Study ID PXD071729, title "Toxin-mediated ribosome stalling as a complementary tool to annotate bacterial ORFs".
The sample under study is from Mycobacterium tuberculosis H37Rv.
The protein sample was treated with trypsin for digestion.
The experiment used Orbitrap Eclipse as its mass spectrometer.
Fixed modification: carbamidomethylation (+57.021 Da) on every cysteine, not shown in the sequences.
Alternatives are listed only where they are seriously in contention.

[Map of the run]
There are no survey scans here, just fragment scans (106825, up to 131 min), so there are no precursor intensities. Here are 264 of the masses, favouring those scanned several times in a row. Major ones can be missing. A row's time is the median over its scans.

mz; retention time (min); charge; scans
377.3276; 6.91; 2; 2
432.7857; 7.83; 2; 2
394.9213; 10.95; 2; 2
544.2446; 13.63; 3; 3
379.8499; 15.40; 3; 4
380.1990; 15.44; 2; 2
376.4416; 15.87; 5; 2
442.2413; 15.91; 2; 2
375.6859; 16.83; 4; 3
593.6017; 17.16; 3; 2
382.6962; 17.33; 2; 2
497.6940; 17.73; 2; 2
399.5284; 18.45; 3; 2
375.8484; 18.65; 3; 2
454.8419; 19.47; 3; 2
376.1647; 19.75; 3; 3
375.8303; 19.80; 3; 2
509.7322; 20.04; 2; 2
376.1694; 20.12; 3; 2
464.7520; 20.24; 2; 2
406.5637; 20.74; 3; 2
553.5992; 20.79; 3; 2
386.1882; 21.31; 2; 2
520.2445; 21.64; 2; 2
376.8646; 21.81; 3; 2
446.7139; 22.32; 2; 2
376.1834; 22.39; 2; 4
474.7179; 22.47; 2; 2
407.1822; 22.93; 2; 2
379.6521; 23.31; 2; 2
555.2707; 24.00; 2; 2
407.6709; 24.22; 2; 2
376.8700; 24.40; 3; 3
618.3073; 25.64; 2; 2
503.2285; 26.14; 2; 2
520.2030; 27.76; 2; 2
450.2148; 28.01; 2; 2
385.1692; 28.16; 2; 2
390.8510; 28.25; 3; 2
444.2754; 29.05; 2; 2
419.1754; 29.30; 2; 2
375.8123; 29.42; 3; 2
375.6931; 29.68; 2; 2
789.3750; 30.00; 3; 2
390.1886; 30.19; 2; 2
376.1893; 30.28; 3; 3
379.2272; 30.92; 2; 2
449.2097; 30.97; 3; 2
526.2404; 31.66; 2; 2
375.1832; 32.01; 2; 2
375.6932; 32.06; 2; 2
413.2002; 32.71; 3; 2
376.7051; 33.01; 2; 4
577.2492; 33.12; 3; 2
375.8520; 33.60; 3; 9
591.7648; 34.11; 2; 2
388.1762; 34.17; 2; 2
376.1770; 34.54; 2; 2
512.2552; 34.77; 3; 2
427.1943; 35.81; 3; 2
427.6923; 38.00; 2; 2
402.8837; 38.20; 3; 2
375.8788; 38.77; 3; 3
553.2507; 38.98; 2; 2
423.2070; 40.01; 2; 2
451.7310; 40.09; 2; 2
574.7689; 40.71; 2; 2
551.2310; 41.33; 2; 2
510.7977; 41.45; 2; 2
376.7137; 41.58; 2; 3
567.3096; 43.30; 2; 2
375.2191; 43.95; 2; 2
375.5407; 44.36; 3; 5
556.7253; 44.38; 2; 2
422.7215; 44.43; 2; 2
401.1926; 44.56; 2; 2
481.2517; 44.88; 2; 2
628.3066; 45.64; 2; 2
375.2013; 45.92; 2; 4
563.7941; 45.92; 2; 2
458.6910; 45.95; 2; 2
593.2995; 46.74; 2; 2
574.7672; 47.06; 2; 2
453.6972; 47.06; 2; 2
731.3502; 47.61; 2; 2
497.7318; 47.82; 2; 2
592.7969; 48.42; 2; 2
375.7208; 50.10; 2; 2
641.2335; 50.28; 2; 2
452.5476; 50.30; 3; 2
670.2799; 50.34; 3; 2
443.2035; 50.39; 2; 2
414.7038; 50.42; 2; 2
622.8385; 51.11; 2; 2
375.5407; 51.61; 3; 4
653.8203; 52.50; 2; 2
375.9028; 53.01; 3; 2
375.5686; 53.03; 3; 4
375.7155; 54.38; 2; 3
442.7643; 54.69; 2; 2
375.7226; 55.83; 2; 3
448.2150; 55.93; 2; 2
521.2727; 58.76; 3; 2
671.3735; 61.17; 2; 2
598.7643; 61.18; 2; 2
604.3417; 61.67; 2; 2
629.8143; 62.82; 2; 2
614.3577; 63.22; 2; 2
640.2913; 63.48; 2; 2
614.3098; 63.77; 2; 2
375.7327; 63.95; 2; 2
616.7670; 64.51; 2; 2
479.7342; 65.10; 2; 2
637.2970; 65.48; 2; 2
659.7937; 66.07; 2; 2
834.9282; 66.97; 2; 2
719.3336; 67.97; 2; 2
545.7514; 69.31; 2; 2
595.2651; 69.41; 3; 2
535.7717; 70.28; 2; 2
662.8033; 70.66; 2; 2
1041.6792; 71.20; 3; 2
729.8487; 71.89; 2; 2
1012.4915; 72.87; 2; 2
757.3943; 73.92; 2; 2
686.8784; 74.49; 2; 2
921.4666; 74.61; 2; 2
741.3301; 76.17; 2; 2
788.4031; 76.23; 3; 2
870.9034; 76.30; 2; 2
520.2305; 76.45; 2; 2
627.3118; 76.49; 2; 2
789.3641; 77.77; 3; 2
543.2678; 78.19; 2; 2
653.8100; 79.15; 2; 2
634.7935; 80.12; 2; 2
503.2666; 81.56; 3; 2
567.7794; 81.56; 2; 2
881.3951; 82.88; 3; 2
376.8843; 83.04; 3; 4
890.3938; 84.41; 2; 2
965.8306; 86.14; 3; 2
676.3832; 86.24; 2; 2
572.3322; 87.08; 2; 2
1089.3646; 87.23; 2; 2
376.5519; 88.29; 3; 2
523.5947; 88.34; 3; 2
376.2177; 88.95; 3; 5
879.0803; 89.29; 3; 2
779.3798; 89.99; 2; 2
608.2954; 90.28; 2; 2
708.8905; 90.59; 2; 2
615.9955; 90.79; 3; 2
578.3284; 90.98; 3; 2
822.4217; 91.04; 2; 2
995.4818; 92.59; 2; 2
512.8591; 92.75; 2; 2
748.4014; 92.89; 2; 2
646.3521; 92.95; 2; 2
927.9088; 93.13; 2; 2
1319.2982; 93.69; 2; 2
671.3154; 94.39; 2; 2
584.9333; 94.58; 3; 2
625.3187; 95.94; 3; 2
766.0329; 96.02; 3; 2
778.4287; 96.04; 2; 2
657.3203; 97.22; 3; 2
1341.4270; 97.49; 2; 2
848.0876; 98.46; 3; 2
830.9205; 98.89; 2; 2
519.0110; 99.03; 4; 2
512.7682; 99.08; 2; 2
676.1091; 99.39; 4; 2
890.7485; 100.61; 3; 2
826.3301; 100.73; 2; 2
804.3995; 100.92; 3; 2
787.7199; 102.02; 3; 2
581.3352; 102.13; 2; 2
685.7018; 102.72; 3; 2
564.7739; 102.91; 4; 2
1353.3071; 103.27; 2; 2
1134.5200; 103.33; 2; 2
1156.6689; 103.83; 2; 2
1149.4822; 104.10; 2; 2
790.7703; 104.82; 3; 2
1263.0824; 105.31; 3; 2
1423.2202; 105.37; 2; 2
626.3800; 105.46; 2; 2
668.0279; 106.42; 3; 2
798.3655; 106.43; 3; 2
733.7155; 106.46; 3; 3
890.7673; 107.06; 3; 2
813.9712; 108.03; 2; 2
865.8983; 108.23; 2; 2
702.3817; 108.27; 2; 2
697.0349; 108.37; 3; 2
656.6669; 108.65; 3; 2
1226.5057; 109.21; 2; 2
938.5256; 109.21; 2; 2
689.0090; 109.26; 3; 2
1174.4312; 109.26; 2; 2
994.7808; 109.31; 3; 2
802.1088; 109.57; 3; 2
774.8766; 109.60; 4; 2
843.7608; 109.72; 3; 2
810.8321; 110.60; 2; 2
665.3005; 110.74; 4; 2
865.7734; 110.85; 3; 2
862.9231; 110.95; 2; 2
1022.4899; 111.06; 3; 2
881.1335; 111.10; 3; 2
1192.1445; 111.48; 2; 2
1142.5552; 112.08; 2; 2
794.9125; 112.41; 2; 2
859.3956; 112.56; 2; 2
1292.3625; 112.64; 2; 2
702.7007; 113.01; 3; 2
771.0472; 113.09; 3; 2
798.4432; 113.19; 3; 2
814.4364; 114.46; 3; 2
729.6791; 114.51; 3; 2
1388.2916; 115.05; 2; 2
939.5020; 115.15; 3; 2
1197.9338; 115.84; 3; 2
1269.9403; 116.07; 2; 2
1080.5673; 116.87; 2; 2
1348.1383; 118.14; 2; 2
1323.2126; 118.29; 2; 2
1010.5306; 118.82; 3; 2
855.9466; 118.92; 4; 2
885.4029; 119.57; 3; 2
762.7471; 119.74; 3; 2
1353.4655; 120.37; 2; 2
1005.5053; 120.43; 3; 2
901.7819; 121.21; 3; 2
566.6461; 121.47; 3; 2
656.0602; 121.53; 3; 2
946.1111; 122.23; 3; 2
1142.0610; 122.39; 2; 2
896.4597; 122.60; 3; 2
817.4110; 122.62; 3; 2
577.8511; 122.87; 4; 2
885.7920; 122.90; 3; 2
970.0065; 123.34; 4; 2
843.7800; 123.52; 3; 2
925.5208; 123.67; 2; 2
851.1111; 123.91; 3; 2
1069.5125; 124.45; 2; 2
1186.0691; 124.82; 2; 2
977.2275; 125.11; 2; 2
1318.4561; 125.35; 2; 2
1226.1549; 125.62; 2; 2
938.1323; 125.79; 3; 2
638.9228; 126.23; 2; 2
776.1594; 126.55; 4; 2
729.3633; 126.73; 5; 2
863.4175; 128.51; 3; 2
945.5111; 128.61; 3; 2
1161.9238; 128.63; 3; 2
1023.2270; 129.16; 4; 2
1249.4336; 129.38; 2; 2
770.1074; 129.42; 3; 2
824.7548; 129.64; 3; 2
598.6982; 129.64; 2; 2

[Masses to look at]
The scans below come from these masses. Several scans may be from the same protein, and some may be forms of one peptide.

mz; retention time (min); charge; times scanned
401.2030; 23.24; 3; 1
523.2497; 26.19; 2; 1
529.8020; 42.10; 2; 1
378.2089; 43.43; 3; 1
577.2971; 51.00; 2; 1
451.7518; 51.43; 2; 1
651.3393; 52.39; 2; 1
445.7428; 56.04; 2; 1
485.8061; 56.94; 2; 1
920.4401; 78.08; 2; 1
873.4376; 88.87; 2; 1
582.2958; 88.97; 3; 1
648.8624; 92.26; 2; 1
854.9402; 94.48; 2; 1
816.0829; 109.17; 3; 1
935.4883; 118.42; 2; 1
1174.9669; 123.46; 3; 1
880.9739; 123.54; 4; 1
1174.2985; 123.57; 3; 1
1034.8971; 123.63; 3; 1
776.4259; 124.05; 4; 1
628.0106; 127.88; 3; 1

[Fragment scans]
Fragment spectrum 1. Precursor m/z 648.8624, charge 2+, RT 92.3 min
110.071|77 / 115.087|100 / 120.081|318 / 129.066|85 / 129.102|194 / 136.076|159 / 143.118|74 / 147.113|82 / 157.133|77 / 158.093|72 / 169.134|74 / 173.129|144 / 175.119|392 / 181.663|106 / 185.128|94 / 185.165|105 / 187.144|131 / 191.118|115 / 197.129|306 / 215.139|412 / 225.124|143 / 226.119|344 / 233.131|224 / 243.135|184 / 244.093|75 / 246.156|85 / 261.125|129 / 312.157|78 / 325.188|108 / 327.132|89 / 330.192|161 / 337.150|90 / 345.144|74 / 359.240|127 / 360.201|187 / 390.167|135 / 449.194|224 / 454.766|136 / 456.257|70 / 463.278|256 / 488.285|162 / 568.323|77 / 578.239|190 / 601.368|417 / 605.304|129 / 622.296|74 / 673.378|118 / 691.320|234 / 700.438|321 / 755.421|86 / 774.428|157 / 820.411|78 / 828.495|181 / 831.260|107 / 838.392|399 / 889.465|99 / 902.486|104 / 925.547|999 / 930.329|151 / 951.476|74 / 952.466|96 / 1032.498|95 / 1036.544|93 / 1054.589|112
Peak assignments: 158.09 (y1-NH3), 175.12 (y1), 215.14 (a2), 225.12 (b2-H2O), 243.14 (b2), 246.16 (y2), 325.19 (int. PQV), 359.24 (y3), 454.77 (y8-NH3^2), 463.28 (y8^2), 488.29 (y4), 601.37 (y5), 700.44 (y6), 828.50 (y7), 925.55 (y8), 1054.59 (y9)
Peptide call: ELEPQVLELAR
Probability: 0.99
Source protein: Putative cytochrome P450 123 (cyp123, P9WPP5)

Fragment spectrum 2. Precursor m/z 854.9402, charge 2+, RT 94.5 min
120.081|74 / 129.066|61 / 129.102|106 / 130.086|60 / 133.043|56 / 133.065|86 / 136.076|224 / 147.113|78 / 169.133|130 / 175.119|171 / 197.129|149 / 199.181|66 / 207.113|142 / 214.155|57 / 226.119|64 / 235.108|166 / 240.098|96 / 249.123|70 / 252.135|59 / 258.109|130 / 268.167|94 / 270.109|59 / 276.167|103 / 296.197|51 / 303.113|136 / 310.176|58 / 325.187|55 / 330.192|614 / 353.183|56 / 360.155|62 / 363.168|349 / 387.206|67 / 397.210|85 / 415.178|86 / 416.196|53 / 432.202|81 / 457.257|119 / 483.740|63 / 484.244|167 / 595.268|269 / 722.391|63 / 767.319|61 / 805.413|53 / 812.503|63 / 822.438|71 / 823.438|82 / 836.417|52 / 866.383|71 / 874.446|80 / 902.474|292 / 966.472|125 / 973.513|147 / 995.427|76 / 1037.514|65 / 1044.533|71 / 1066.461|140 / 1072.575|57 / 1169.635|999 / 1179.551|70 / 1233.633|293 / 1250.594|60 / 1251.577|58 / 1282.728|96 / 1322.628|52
Peak assignments: 120.08 (imm F), 136.08 (imm Y), 175.12 (y1), 207.11 (a2), 235.11 (b2), 268.17 (int. PVA), 276.17 (y2), 363.17 (b3), 483.74 (y8^2), 722.39 (y6), 823.44 (b8-NH3), 902.47 (y8-CH4SO), 966.47 (y8), 973.51 (y9-CH4SO), 1037.51 (y9), 1072.58 (y10-CH4SO), 1169.64 (y11-CH4SO), 1233.63 (y11)
Peptide call: YAQLPVAPM[Oxidation]GFIETR
Probability: 0.99
Source protein: Homoserine dehydrogenase (hom, P9WPX1)

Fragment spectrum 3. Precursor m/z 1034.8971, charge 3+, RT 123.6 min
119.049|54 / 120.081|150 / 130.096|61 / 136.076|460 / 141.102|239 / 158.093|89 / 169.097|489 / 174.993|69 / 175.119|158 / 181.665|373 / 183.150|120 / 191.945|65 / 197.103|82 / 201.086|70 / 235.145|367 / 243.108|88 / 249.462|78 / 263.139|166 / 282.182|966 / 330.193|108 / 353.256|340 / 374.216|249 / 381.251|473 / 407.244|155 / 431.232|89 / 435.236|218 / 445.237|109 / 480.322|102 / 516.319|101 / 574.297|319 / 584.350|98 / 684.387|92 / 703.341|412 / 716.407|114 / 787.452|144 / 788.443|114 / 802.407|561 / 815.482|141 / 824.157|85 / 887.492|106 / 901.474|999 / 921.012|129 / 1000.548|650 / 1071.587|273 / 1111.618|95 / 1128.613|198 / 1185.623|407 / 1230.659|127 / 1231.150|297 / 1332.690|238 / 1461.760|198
Peak assignments: 120.08 (imm F), 136.08 (imm Y), 141.10 (int. PA-CO), 158.09 (y1-NH3), 169.10 (int. PA), 175.12 (y1), 201.09 (int. EA), 235.15 (a2), 243.11 (int. NGA), 263.14 (b2), 282.18 (int. PAL), 374.22 (y4), 381.25 (int. PALV), 431.23 (b4), 435.24 (int. PLSH), 574.30 (y6), 703.34 (y7), 802.41 (y8), 901.47 (y9), 1000.55 (y10), 1071.59 (y11), 1185.62 (y12), 1230.66 (y25^2), 1231.15 (y25^2 isotope), 1332.69 (y13)
Peptide call: VYPALVPLSHPLAAVNGAFNAVVVEAEAAGR
Probability: 0.90
Source protein: Homoserine dehydrogenase (hom, P9WPX1)

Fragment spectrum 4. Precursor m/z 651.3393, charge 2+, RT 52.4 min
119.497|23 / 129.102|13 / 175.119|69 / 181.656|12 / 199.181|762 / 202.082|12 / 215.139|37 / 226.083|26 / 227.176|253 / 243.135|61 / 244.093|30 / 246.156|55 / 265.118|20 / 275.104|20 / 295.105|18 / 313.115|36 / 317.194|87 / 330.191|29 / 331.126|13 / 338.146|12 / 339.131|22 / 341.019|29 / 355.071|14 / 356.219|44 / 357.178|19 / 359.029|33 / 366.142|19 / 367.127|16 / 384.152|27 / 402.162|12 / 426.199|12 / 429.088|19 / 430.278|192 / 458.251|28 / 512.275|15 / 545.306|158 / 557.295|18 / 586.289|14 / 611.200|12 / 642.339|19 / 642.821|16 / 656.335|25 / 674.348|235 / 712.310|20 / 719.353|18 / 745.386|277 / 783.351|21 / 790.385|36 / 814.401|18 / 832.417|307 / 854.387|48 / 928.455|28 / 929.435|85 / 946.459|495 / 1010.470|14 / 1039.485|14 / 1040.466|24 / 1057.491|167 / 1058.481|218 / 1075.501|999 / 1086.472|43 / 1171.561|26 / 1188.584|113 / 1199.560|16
Peak assignments: 175.12 (y1), 199.18 (a2), 202.08 (int. NS), 215.14 (int. IE-CO), 226.08 (int. EN-H2O), 227.18 (b2), 243.14 (int. IE), 244.09 (int. EN), 246.16 (y2), 313.12 (int. ENS-H2O), 317.19 (y3), 331.13 (int. ENS), 356.22 (b3), 357.18 (int. IEN), 402.16 (int. ENSA), 430.28 (y4), 545.31 (y5), 557.30 (b5), 586.29 (y11-NH3^2), 642.34 (precursor-H2O^2), 642.82 (precursor-NH3^2), 656.34 (y6-H2O), 674.35 (y6), 745.39 (y7), 814.40 (y8-H2O), 832.42 (y8), 854.39 (b8-H2O), 928.46 (y9-H2O), 929.44 (y9-NH3), 946.46 (y9), 1057.49 (y10-H2O), 1058.48 (y10-NH3), 1075.50 (y10), 1171.56 (y11-NH3), 1188.58 (y11)
Peptide call: IIENSAEDLAAR
Probability: 0.99
Source protein: Homoserine dehydrogenase (hom, P9WPX1)

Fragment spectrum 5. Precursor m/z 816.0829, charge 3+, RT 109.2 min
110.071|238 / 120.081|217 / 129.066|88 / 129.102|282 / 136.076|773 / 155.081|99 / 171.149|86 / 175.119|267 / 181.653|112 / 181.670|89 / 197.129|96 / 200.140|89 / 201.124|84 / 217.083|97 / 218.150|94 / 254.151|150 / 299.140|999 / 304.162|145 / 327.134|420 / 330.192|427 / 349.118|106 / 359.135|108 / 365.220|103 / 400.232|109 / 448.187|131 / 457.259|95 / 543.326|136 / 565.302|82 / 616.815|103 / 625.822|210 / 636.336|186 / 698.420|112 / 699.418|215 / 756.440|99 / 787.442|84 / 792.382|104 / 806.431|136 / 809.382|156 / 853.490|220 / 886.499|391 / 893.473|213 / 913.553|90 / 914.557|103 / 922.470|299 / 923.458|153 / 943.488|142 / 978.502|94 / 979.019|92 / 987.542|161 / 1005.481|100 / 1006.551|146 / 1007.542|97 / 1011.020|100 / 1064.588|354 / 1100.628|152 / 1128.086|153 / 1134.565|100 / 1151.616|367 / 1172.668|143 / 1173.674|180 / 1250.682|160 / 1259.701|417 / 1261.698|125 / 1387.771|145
Peak assignments: 120.08 (imm F), 129.10 (y1-H2O), 136.08 (imm Y), 200.14 (y2-H2O), 201.12 (y2-NH3), 218.15 (y2), 254.15 (int. PGV), 299.14 (a2), 327.13 (b2), 349.12 (int. SM[Oxidation]N), 365.22 (y3), 448.19 (int. VSM[Oxidation]N), 565.30 (y5), 636.34 (y6), 787.44 (y16^2), 806.43 (y8), 809.38 (b7-CH4SO), 893.47 (y9), 979.02 (y20-CH4SO^2), 1006.55 (y10), 1011.02 (y20^2), 1259.70 (y13), 1387.77 (y14)
Peptide call: YYVSM[Oxidation]NVADKPGVLSAVAAEFAK
Probability: 0.99
Source protein: Homoserine dehydrogenase (hom, P9WPX1)

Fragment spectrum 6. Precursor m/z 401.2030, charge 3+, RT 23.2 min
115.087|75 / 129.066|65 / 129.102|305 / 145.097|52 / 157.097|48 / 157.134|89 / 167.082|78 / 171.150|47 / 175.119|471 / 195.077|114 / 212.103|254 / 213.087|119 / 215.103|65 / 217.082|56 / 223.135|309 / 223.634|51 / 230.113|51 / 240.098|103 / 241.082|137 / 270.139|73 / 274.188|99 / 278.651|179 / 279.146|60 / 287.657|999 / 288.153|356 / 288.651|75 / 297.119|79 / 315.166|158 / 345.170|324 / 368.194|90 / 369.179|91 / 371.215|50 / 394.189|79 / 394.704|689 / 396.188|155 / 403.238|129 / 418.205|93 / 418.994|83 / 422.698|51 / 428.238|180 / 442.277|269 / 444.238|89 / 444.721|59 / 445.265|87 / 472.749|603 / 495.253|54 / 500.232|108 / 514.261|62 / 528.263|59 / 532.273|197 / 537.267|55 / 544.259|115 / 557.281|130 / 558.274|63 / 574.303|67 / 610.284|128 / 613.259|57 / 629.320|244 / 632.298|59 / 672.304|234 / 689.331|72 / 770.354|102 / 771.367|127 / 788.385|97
Peak assignments: 129.10 (int. GV-CO), 157.10 (int. GV), 175.12 (y1), 215.10 (int. VD), 223.14 (y4^2), 230.11 (a2), 240.10 (b2-H2O), 241.08 (b2-NH3), 278.65 (y5-H2O^2), 279.15 (y5-NH3^2), 287.66 (y5^2), 297.12 (b3-H2O), 345.17 (y6^2), 371.22 (y3-NH3), 394.70 (y7^2), 396.19 (b4-H2O), 428.24 (y4-NH3), 444.24 (y8^2), 445.27 (y4), 472.75 (y9^2), 495.25 (b5-H2O), 528.26 (y10-H2O^2), 537.27 (y10^2), 557.28 (y5-NH3), 574.30 (y5), 610.28 (b6-H2O), 672.30 (y6-NH3), 689.33 (y6), 771.37 (y7-NH3)
Peptide call: QEGVVDEGGRR
Probability: 0.99
Source protein: Homoserine dehydrogenase (hom, P9WPX1)

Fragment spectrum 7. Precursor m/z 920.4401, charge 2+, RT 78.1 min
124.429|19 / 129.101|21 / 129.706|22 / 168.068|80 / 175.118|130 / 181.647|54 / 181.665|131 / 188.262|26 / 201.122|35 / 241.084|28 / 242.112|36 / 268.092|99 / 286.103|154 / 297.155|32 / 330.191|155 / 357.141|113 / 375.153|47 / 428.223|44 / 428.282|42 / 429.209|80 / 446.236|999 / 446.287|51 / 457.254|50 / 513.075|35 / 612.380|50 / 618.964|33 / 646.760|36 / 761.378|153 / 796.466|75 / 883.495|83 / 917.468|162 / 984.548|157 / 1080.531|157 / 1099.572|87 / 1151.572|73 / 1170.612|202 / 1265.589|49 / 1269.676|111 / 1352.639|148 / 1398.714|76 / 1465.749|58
Peak assignments: 175.12 (y1), 201.12 (int. LS), 286.10 (b3-H2O), 357.14 (b4-H2O), 375.15 (b4), 428.22 (y4-H2O), 429.21 (y4-NH3), 446.24 (y4), 761.38 (y7), 917.47 (y9), 1080.53 (y10), 1151.57 (y11), 1352.64 (y13)
Peptide call: DSTALSNAYGVSLDPSSR
Probability: 0.99
Source protein: Putative cytochrome P450 123 (cyp123, P9WPP5)
Likely also present: GGSLQEVADTSPSPVGAIR, charge 2, m/z 920.97; its peaks: 612.38 (y6), 796.47 (y8), 883.50 (y9), 984.55 (y10), 1099.57 (y11), 1170.61 (y12), 1269.68 (y13), 1398.71 (y14)

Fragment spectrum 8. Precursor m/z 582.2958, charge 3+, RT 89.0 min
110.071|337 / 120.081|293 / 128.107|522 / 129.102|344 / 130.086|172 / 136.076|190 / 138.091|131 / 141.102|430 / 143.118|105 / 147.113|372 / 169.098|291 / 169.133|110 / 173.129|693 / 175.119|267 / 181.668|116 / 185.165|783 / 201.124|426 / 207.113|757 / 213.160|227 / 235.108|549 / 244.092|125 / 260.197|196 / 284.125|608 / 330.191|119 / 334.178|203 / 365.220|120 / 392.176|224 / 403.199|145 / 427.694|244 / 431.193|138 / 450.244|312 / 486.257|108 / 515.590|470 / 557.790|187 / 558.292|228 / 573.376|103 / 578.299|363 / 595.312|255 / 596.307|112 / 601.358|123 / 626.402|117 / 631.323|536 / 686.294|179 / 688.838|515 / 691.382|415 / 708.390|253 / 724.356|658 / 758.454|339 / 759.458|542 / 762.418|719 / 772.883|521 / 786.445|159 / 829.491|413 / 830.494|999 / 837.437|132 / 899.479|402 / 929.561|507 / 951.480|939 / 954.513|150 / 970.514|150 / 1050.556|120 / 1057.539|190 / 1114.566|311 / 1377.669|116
Peak assignments: 110.07 (imm H), 120.08 (imm F), 129.10 (y1-H2O), 130.09 (y1-NH3), 147.11 (y1), 173.13 (a2), 201.12 (b2), 260.20 (y2), 284.13 (int. PAD), 431.19 (int. PADF), 450.24 (y8^2), 515.59 (y15^3), 557.79 (y11^2), 558.29 (y11^2 isotope), 578.30 (y5), 631.32 (y12^2), 688.84 (y13^2), 691.38 (y6), 724.36 (y14^2), 762.42 (y7), 772.88 (y15^2), 899.48 (y8), 970.51 (y9), 1057.54 (y10), 1114.57 (y11)
Peptide call: VTPADFGSAHALGCTIK
Probability: 0.99
Source protein: Homoserine dehydrogenase (hom, P9WPX1)
Likely also present: SFVAGQLATLR, charge 2, m/z 581.83; its peaks: 175.12 (y1), 235.11 (b2), 334.18 (b3), 573.38 (y5), 758.45 (y7), 829.49 (y8)

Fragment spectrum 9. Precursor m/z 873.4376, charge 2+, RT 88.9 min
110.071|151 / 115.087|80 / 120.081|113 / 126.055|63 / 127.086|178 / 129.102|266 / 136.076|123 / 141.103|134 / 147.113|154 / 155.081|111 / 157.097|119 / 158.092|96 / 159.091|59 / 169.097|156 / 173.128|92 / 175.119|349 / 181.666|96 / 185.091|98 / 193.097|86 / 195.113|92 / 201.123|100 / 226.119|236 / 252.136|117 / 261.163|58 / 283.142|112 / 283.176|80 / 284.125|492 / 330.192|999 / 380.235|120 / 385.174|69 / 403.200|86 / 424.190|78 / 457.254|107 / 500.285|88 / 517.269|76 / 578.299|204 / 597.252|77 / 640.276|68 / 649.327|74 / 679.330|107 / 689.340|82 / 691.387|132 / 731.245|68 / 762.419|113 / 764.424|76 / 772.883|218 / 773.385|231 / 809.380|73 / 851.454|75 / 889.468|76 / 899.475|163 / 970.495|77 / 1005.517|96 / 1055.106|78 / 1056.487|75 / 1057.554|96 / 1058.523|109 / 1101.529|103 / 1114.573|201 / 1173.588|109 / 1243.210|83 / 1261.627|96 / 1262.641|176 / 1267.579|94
Peak assignments: 110.07 (imm H), 120.08 (imm F), 129.10 (y1-H2O), 147.11 (y1), 173.13 (a2), 201.12 (b2), 284.13 (int. PAD), 385.17 (int. TPAD), 578.30 (y5), 691.39 (y6), 762.42 (y7), 772.88 (y15^2), 773.39 (y15^2 isotope), 899.48 (y8), 970.50 (y9), 1057.55 (y10), 1114.57 (y11), 1261.63 (y12), 1262.64 (y12 isotope)
Peptide call: VTPADFGSAHALGCTIK via the M+1 peak
Probability: 0.99
Source protein: Homoserine dehydrogenase (hom, P9WPX1)

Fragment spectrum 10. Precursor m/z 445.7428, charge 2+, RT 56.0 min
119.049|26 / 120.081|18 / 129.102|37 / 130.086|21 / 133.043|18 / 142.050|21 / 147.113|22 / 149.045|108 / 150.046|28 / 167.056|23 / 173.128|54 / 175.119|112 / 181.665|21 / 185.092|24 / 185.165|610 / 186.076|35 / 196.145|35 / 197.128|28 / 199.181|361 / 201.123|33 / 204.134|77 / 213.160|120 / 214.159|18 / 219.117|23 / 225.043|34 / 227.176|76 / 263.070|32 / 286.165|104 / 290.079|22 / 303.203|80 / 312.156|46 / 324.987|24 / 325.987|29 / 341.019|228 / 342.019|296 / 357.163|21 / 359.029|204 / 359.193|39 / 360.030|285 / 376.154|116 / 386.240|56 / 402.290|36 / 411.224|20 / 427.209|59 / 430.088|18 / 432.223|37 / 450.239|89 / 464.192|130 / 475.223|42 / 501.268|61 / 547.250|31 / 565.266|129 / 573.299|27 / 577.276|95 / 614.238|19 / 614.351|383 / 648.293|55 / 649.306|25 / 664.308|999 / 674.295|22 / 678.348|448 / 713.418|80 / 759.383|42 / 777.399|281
Peak assignments: 133.04 (imm C(cam)), 175.12 (y1), 199.18 (a2), 227.18 (b2), 464.19 (y3), 577.28 (y4), 664.31 (y5), 759.38 (y6-H2O), 777.40 (y6)
Peptide call: LLSICER
Probability: 0.99
Source protein: Homoserine dehydrogenase (hom, P9WPX1)
Likely also present: LVLDM[Oxidation]VGK, charge 2, m/z 445.75; its peaks: 147.11 (y1), 204.13 (y2), 213.16 (b2), 303.20 (y3), 450.24 (y4), 565.27 (y5), 678.35 (y6)

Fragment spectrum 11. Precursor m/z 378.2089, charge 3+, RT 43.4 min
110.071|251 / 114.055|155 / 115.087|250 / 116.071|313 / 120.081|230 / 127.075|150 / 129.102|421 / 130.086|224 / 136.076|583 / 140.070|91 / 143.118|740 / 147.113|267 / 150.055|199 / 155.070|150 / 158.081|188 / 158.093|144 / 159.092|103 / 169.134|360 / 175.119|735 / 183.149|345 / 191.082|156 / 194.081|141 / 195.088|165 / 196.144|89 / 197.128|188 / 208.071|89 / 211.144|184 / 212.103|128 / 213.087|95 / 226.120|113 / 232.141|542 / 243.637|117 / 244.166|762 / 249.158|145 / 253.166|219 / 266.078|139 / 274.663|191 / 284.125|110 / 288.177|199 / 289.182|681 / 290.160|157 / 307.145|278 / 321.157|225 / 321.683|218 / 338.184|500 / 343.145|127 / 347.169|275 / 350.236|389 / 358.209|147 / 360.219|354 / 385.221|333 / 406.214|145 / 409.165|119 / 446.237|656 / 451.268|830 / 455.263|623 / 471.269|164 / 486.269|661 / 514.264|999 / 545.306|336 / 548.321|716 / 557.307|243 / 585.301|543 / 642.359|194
Peak assignments: 136.08 (imm Y), 158.09 (y1-NH3), 175.12 (y1), 253.17 (b2-NH3), 274.66 (y4^2), 321.16 (y2-NH3), 338.18 (y2), 385.22 (b3), 451.27 (y3), 486.27 (a4), 514.26 (b4), 548.32 (y4), 557.31 (a5), 585.30 (b5)
Peptide call: LRDEAPLYR
Probability: 0.99
Source protein: Putative cytochrome P450 123 (cyp123, P9WPP5)

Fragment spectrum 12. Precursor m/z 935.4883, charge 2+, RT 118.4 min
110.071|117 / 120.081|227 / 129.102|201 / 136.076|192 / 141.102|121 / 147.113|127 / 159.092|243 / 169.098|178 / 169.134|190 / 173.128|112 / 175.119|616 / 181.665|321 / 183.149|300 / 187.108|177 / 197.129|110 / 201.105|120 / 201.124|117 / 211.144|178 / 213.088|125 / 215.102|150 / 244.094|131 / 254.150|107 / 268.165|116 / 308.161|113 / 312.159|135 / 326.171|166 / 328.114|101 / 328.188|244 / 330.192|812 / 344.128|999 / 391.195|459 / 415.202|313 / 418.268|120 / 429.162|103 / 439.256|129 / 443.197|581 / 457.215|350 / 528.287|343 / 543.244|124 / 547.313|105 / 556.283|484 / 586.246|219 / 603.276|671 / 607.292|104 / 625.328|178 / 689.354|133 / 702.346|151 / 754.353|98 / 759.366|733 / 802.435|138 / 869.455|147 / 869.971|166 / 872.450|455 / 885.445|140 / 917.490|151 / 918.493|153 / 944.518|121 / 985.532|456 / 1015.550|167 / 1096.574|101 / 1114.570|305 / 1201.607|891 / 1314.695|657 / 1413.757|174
Peak assignments: 169.13 (int. VP-CO), 173.13 (int. IS-CO), 175.12 (y1), 183.15 (a2), 187.11 (int. DV-CO), 197.13 (int. VP), 201.12 (int. IS), 211.14 (b2), 213.09 (int. PD), 215.10 (int. DV), 254.15 (int. GVP), 312.16 (int. VPD), 328.19 (int. DVI), 344.13 (int. PMD), 391.20 (y3), 429.16 (int. PDTD), 443.20 (int. PMDV), 457.22 (b4), 528.29 (a5), 556.28 (b5), 586.25 (y5-NH3), 603.28 (y5), 702.35 (y6), 759.37 (y7), 872.45 (y8), 885.45 (b8), 985.53 (y9), 1096.57 (y10-H2O), 1114.57 (y10), 1201.61 (y11), 1314.70 (y12), 1413.76 (y13)
Peptide call: LPMDVISELIGVPDTDR
Probability: 0.95
Source protein: Putative cytochrome P450 123 (cyp123, P9WPP5)

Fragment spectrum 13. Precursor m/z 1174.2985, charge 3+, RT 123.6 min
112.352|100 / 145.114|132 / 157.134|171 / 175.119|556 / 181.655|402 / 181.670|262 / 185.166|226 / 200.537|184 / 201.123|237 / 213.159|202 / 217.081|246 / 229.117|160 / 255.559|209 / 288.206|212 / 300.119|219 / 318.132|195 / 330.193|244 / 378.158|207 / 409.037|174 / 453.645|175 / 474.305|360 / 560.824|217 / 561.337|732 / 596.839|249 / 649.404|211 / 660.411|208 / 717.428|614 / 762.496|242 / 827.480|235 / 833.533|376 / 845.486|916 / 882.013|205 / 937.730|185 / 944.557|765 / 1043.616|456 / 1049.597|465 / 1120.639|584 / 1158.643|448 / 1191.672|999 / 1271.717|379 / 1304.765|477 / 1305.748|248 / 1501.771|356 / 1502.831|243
Peak assignments: 175.12 (y1), 185.17 (a2), 201.12 (int. VT), 213.16 (b2), 217.08 (int. TD), 229.12 (int. LD), 288.21 (y2), 300.12 (int. SET-H2O), 318.13 (int. SET), 474.31 (y4), 560.82 (b11^2), 561.34 (y5), 649.40 (b6), 660.41 (y6), 717.43 (y7), 762.50 (b7), 827.48 (y8-H2O), 833.53 (b8), 845.49 (y8), 944.56 (y9), 1043.62 (y10), 1049.60 (b10), 1120.64 (b11), 1158.64 (y11), 1191.67 (b12), 1271.72 (y12), 1304.77 (b13), 1501.77 (y14), 1502.83 (b15-H2O)
Peptide call: IVVVTHLATDAALSETVDALDDLDVVQGVSSVIR
Probability: 0.99
Source protein: Homoserine dehydrogenase (hom, P9WPX1)

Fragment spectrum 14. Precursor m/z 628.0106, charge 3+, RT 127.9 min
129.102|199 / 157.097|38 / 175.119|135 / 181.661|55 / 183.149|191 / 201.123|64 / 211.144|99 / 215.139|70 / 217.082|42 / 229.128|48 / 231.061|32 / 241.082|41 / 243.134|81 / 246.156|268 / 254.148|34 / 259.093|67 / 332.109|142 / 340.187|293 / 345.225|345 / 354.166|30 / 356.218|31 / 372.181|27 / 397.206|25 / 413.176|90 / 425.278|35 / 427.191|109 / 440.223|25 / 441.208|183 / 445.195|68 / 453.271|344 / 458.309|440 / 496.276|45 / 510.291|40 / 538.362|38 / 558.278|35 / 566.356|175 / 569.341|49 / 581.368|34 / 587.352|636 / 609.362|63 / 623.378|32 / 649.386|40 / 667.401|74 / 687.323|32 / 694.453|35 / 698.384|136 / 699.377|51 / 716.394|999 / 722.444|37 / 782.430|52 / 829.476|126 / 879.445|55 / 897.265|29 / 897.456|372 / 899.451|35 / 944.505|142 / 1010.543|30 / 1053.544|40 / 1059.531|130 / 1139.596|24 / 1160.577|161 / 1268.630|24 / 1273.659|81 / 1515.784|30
Peak assignments: 129.10 (a2), 157.10 (b2), 175.12 (y1), 183.15 (int. PI-CO), 211.14 (int. PI), 215.14 (int. LT), 217.08 (int. TD), 229.13 (y2-NH3), 231.06 (int. DD), 241.08 (int. EE-H2O), 243.13 (int. IE), 246.16 (y2), 254.15 (b3), 259.09 (int. EE), 332.11 (int. TDD), 340.19 (int. PIE), 345.23 (y3), 356.22 (int. IEL), 445.20 (int. LTDD), 453.27 (int. PIEL), 458.31 (y4), 496.28 (b5), 566.36 (int. PIELL), 569.34 (y5-H2O), 581.37 (a6), 587.35 (y5), 609.36 (b6), 667.40 (int. PIELLT), 694.45 (a7), 698.38 (y6-H2O), 716.39 (y6), 722.44 (b7), 829.48 (y7), 944.51 (y8), 1053.54 (b10), 1059.53 (y9), 1160.58 (y10), 1273.66 (y11), 1515.78 (y13)
Peptide call: GVPIELLTDDIEELVAR
Probability: 0.99
Source protein: Homoserine dehydrogenase (hom, P9WPX1)

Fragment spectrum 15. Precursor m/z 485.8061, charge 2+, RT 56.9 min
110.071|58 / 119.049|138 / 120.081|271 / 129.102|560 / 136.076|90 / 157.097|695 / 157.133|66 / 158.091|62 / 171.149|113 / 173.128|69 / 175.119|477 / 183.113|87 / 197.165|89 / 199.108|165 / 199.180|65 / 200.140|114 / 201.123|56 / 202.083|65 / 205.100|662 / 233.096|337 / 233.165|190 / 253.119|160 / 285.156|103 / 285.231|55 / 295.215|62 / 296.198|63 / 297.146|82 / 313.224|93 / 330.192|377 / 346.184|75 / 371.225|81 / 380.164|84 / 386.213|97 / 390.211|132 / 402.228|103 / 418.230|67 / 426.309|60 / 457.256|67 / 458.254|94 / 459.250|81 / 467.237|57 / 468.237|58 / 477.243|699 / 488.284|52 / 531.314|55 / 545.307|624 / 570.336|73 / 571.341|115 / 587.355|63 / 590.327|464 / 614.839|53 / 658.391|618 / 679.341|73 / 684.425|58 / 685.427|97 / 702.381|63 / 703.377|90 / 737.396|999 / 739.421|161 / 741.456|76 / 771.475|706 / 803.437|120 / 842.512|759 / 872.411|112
Peak assignments: 158.09 (y1-NH3), 175.12 (y1), 183.11 (b2-NH3), 200.14 (b2), 233.17 (b5-H2O^2), 285.23 (a3), 295.22 (b3-H2O), 296.20 (b3-NH3), 313.22 (b3), 426.31 (b4), 488.28 (y4), 545.31 (y5), 658.39 (y6), 771.48 (y7), 842.51 (y8)
Peptide call: KAILGALER
Probability: 0.99
Source protein: Homoserine dehydrogenase (hom, P9WPX1)
Likely also present: GVQILAPGGR, charge 2, m/z 484.29; its peaks: 157.10 (b2), 285.16 (b3), 386.21 (y4), 457.26 (y5), 570.34 (y6)

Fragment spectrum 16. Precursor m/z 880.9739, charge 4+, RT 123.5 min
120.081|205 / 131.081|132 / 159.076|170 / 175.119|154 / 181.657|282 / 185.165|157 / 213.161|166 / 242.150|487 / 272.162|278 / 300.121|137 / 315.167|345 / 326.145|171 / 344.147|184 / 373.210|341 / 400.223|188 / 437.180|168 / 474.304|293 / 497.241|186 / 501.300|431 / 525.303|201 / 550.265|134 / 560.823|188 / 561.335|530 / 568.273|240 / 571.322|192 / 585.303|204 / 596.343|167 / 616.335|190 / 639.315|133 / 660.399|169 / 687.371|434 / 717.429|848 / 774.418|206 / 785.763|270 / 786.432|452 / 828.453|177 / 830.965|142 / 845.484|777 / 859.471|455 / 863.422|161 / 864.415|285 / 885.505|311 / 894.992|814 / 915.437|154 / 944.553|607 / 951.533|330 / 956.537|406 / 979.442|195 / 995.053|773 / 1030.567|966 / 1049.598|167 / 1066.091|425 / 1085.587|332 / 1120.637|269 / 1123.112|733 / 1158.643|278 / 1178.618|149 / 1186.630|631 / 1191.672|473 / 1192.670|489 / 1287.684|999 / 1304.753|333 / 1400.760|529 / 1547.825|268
The same neutral mass as scan 13, at another charge and at about the same time. The peaks in common include scan 13's y1, y4, y5, y6, y7, y8, y9 and y11.
Peak assignments: 175.12 (y1), 185.17 (a2), 213.16 (b2), 272.16 (y5-H2O^2), 344.15 (int. LDD), 373.21 (int. VSSV), 474.30 (y4), 525.30 (b10^2), 560.82 (b11^2), 561.34 (y5), 571.32 (y11-NH3^2), 596.34 (b12^2), 660.40 (y6), 717.43 (y7), 828.45 (y8-NH3), 845.48 (y8), 944.55 (y9), 1049.60 (b10), 1120.64 (b11), 1158.64 (y11), 1191.67 (b12), 1192.67 (b12 isotope), 1304.75 (b13)
Peptide call: IVVVTHLATDAALSETVDALDDLDVVQGVSSVIR
Probability: 0.90
Source protein: Homoserine dehydrogenase (hom, P9WPX1)

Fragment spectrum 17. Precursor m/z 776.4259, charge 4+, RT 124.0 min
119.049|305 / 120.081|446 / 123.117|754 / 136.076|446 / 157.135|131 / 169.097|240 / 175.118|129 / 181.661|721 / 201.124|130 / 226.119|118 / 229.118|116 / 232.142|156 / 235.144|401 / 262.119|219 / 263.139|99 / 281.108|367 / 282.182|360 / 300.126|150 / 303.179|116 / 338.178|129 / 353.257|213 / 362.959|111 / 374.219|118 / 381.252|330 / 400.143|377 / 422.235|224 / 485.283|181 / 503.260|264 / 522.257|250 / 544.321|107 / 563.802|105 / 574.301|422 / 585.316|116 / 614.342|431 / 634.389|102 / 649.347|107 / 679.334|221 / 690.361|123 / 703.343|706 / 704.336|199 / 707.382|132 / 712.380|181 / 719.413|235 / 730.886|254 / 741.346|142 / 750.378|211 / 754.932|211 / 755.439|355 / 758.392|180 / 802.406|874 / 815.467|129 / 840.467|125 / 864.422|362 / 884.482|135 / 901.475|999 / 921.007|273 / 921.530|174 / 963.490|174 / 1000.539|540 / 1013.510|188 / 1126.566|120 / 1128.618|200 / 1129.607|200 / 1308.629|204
The same neutral mass as scan 3, at another charge and at about the same time. The peaks in common include that scan's b2, y1, y4, y6, y7, y8, y9 and y10.
Peak assignments: 120.08 (imm F), 136.08 (imm Y), 175.12 (y1), 232.14 (y2), 235.14 (a2), 263.14 (b2), 282.18 (int. PAL), 303.18 (y3), 374.22 (y4), 381.25 (int. PALV), 503.26 (y5), 544.32 (b5), 574.30 (y6), 703.34 (y7), 730.89 (y15^2), 802.41 (y8), 901.48 (y9), 1000.54 (y10)
Peptide call: VYPALVPLSHPLAAVNGAFNAVVVEAEAAGR
Probability: 0.90
Source protein: Homoserine dehydrogenase (hom, P9WPX1)

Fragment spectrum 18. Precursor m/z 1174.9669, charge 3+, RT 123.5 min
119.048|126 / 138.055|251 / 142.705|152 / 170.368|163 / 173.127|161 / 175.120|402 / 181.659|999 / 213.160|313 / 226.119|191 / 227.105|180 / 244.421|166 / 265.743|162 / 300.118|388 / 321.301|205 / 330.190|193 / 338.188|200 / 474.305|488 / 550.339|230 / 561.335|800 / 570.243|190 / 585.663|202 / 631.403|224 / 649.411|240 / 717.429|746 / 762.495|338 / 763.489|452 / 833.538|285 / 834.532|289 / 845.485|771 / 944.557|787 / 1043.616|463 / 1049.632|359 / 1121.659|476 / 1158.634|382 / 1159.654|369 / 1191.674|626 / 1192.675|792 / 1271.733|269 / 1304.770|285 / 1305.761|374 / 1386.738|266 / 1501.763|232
Peak assignments: 175.12 (y1), 213.16 (b2), 474.31 (y4), 561.34 (y5), 631.40 (b6-H2O), 649.41 (b6), 717.43 (y7), 762.50 (b7), 833.54 (b8), 845.49 (y8), 944.56 (y9), 1043.62 (y10), 1158.63 (y11), 1191.67 (b12), 1192.68 (b12 isotope), 1271.73 (y12), 1304.77 (b13), 1386.74 (y13), 1501.76 (y14)
Peptide call: IVVVTHLATDAALSETVDALDDLDVVQGVSSVIR via the M+2 peak
Probability: 0.99
Source protein: Homoserine dehydrogenase (hom, P9WPX1)

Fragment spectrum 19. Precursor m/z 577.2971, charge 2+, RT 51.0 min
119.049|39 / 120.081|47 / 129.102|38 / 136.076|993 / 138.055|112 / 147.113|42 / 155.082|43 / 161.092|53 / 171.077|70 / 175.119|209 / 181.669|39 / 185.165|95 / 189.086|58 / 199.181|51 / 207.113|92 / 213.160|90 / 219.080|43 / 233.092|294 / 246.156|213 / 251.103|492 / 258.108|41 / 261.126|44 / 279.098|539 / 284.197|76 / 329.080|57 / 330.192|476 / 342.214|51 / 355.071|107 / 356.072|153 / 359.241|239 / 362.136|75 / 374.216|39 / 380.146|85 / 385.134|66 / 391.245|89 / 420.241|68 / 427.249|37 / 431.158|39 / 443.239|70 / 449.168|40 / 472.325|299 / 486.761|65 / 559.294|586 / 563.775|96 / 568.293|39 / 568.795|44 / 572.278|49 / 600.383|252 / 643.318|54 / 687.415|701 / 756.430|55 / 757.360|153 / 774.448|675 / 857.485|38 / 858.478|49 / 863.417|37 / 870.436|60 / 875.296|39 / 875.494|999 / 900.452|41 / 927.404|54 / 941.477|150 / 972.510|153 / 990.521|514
Peak assignments: 136.08 (imm Y), 161.09 (int. TS-CO), 171.08 (int. TS-H2O), 175.12 (y1), 189.09 (int. TS), 246.16 (y2), 251.10 (a2), 279.10 (b2), 342.21 (y3-NH3), 359.24 (y3), 362.14 (b3-H2O), 380.15 (b3), 449.17 (b4-H2O), 472.33 (y4), 486.76 (y9-H2O^2), 568.29 (precursor-H2O^2), 568.80 (precursor-H2O^2 isotope), 600.38 (y5), 687.42 (y6), 756.43 (y7-H2O), 774.45 (y7), 857.49 (y8-H2O), 875.49 (y8), 972.51 (y9-H2O), 990.52 (y9)
Peptide call: YDTSSQILAR
Probability: 0.99
Source protein: Putative cytochrome P450 123 (cyp123, P9WPP5)
Likely also present: VIAINAEPNGR, charge 2, m/z 577.32; its peaks: 213.16 (b2), 284.20 (b3), 443.24 (y4), 572.28 (y5), 643.32 (y6), 757.36 (y7), 941.48 (y9)

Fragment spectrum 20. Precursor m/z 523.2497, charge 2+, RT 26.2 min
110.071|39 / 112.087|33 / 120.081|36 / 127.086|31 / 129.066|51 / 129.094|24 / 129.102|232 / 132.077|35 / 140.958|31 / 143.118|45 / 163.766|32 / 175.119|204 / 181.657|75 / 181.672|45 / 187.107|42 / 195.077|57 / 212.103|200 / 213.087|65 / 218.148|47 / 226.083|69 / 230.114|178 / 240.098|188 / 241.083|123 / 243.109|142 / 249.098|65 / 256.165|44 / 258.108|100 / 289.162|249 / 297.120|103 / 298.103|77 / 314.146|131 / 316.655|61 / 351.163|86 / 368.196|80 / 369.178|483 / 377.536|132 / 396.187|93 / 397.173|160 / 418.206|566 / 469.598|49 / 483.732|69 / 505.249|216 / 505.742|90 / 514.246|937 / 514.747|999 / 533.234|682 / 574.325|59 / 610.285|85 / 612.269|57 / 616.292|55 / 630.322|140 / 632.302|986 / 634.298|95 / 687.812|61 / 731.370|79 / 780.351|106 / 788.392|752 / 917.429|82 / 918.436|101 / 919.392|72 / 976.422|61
Relative to scan 6, this peptide measures about 156.10 Da lighter. The peaks in common include scan 6's y1. Moved by the same mass, divided by the ion's charge: scan 6's y4 to 289.16 (y3 here), y5 to 418.21 (y4 here), y6 to 533.23 (y5 here), y7^2 to 316.66 (y6^2 here).
Peak assignments: 112.09 (imm R-NH3), 175.12 (y1), 230.11 (a2), 240.10 (b2-H2O), 241.08 (b2-NH3), 256.17 (int. GVV), 258.11 (b2), 289.16 (y3), 297.12 (b3-H2O), 298.10 (b3-NH3), 316.66 (y6^2), 396.19 (b4-H2O), 397.17 (b4-NH3), 418.21 (y4), 514.25 (precursor-H2O^2), 514.75 (precursor-H2O^2 isotope), 533.23 (y5), 610.29 (b6-H2O), 632.30 (y6), 731.37 (y7), 788.39 (y8), 917.43 (y9)
Peptide call: QEGVVDEGGR
Probability: 0.99
Source protein: Homoserine dehydrogenase (hom, P9WPX1)

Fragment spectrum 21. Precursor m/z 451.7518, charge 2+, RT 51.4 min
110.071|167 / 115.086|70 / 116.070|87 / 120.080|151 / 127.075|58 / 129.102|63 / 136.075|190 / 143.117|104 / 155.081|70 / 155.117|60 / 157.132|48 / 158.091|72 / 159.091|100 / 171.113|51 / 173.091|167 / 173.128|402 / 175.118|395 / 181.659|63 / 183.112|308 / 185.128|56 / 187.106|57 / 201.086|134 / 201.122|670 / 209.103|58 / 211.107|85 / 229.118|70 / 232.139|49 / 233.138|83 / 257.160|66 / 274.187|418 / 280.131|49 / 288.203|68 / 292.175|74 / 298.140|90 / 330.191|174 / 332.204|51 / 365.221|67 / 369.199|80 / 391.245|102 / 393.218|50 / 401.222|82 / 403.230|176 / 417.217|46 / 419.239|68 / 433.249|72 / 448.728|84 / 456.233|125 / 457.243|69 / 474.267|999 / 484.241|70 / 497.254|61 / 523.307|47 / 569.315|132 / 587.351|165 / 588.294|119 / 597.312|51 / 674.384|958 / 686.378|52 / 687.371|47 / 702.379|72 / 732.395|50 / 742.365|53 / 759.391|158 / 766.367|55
Peak assignments: 157.13 (int. IA-CO), 158.09 (y1-NH3), 173.09 (int. AE-CO), 175.12 (y1), 185.13 (int. IA), 187.11 (int. VS), 201.09 (int. AE), 201.12 (a2), 211.11 (b2-H2O), 229.12 (b2), 257.16 (y2-NH3), 274.19 (y2), 298.14 (b3-H2O), 403.23 (y3), 457.24 (y4-NH3), 474.27 (y4), 587.35 (y5), 674.38 (y6)
Peptide call: EVSIAEVR
Probability: 0.99
Source protein: Homoserine dehydrogenase (hom, P9WPX1)

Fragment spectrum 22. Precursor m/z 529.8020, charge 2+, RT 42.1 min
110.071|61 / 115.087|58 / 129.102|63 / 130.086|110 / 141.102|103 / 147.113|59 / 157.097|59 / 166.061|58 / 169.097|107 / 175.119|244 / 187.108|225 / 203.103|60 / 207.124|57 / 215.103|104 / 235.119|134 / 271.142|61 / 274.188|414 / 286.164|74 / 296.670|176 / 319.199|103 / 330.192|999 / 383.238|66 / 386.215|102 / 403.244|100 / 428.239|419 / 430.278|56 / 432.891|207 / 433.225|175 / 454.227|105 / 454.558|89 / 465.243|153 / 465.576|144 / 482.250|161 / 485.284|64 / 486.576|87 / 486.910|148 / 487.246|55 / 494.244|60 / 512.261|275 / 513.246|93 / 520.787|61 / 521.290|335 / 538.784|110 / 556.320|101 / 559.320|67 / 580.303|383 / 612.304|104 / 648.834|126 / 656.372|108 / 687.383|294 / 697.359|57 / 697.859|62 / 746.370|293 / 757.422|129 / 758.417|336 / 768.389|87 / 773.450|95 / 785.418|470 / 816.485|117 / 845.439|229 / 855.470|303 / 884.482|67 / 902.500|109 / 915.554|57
Peak assignments: 175.12 (y1), 274.19 (y2), 520.79 (precursor-H2O^2), 521.29 (precursor-NH3^2), 656.37 (b6), 757.42 (a7), 768.39 (b7-NH3), 773.45 (y7), 785.42 (b7), 884.48 (b8), 902.50 (y8)
Peptide call: REVSIAEVR
Probability: 0.98
Source protein: Homoserine dehydrogenase (hom, P9WPX1)
Likely also present: TTPAGAEALAR, charge 2, m/z 529.29; its peaks: 203.10 (b2), 430.28 (y4), 559.32 (y5), 687.38 (y7), 758.42 (y8), 855.47 (y9)

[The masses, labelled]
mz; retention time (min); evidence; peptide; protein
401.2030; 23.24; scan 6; QEGVVDEGGRR; hom
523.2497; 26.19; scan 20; QEGVVDEGGR; hom
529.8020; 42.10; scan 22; REVSIAEVR; hom
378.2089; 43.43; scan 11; LRDEAPLYR; cyp123
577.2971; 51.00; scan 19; YDTSSQILAR; cyp123
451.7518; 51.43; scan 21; EVSIAEVR; hom
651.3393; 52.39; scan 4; IIENSAEDLAAR; hom
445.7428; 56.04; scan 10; LLSICER; hom
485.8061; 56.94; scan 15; KAILGALER; hom
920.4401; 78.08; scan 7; DSTALSNAYGVSLDPSSR; cyp123
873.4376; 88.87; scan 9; VTPADFGSAHALGCTIK via the M+1 peak; hom
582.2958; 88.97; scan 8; VTPADFGSAHALGCTIK; hom
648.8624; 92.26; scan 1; ELEPQVLELAR; cyp123
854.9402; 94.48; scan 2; YAQLPVAPM[Oxidation]GFIETR; hom
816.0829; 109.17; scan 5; YYVSM[Oxidation]NVADKPGVLSAVAAEFAK; hom
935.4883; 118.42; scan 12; LPMDVISELIGVPDTDR; cyp123
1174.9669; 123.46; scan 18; IVVVTHLATDAALSETVDALDDLDVVQGVSSVIR via the M+2 peak; hom
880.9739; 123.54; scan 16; IVVVTHLATDAALSETVDALDDLDVVQGVSSVIR; hom
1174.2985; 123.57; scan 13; IVVVTHLATDAALSETVDALDDLDVVQGVSSVIR; hom
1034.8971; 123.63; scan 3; VYPALVPLSHPLAAVNGAFNAVVVEAEAAGR; hom
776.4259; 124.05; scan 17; VYPALVPLSHPLAAVNGAFNAVVVEAEAAGR; hom
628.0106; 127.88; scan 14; GVPIELLTDDIEELVAR; hom

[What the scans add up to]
- Scans 1, 7, 11, 12 and 19: 5 peptides of Putative cytochrome P450 123 (cyp123, P9WPP5). These scans cover residues 30-38, 59-76, 112-122, 144-160 and 282-291 of its 402 residues.
- Scans 2, 3, 4, 5, 6, 8, 9, 10, 13, 14, 15, 16, 17, 18, 20, 21 and 22: 13 peptides of Homoserine dehydrogenase (hom, P9WPX1). These scans cover residues 25-36, 56-72, 90-98, 233-256, 270-300, 340-397 and 402-435 of its 441 residues.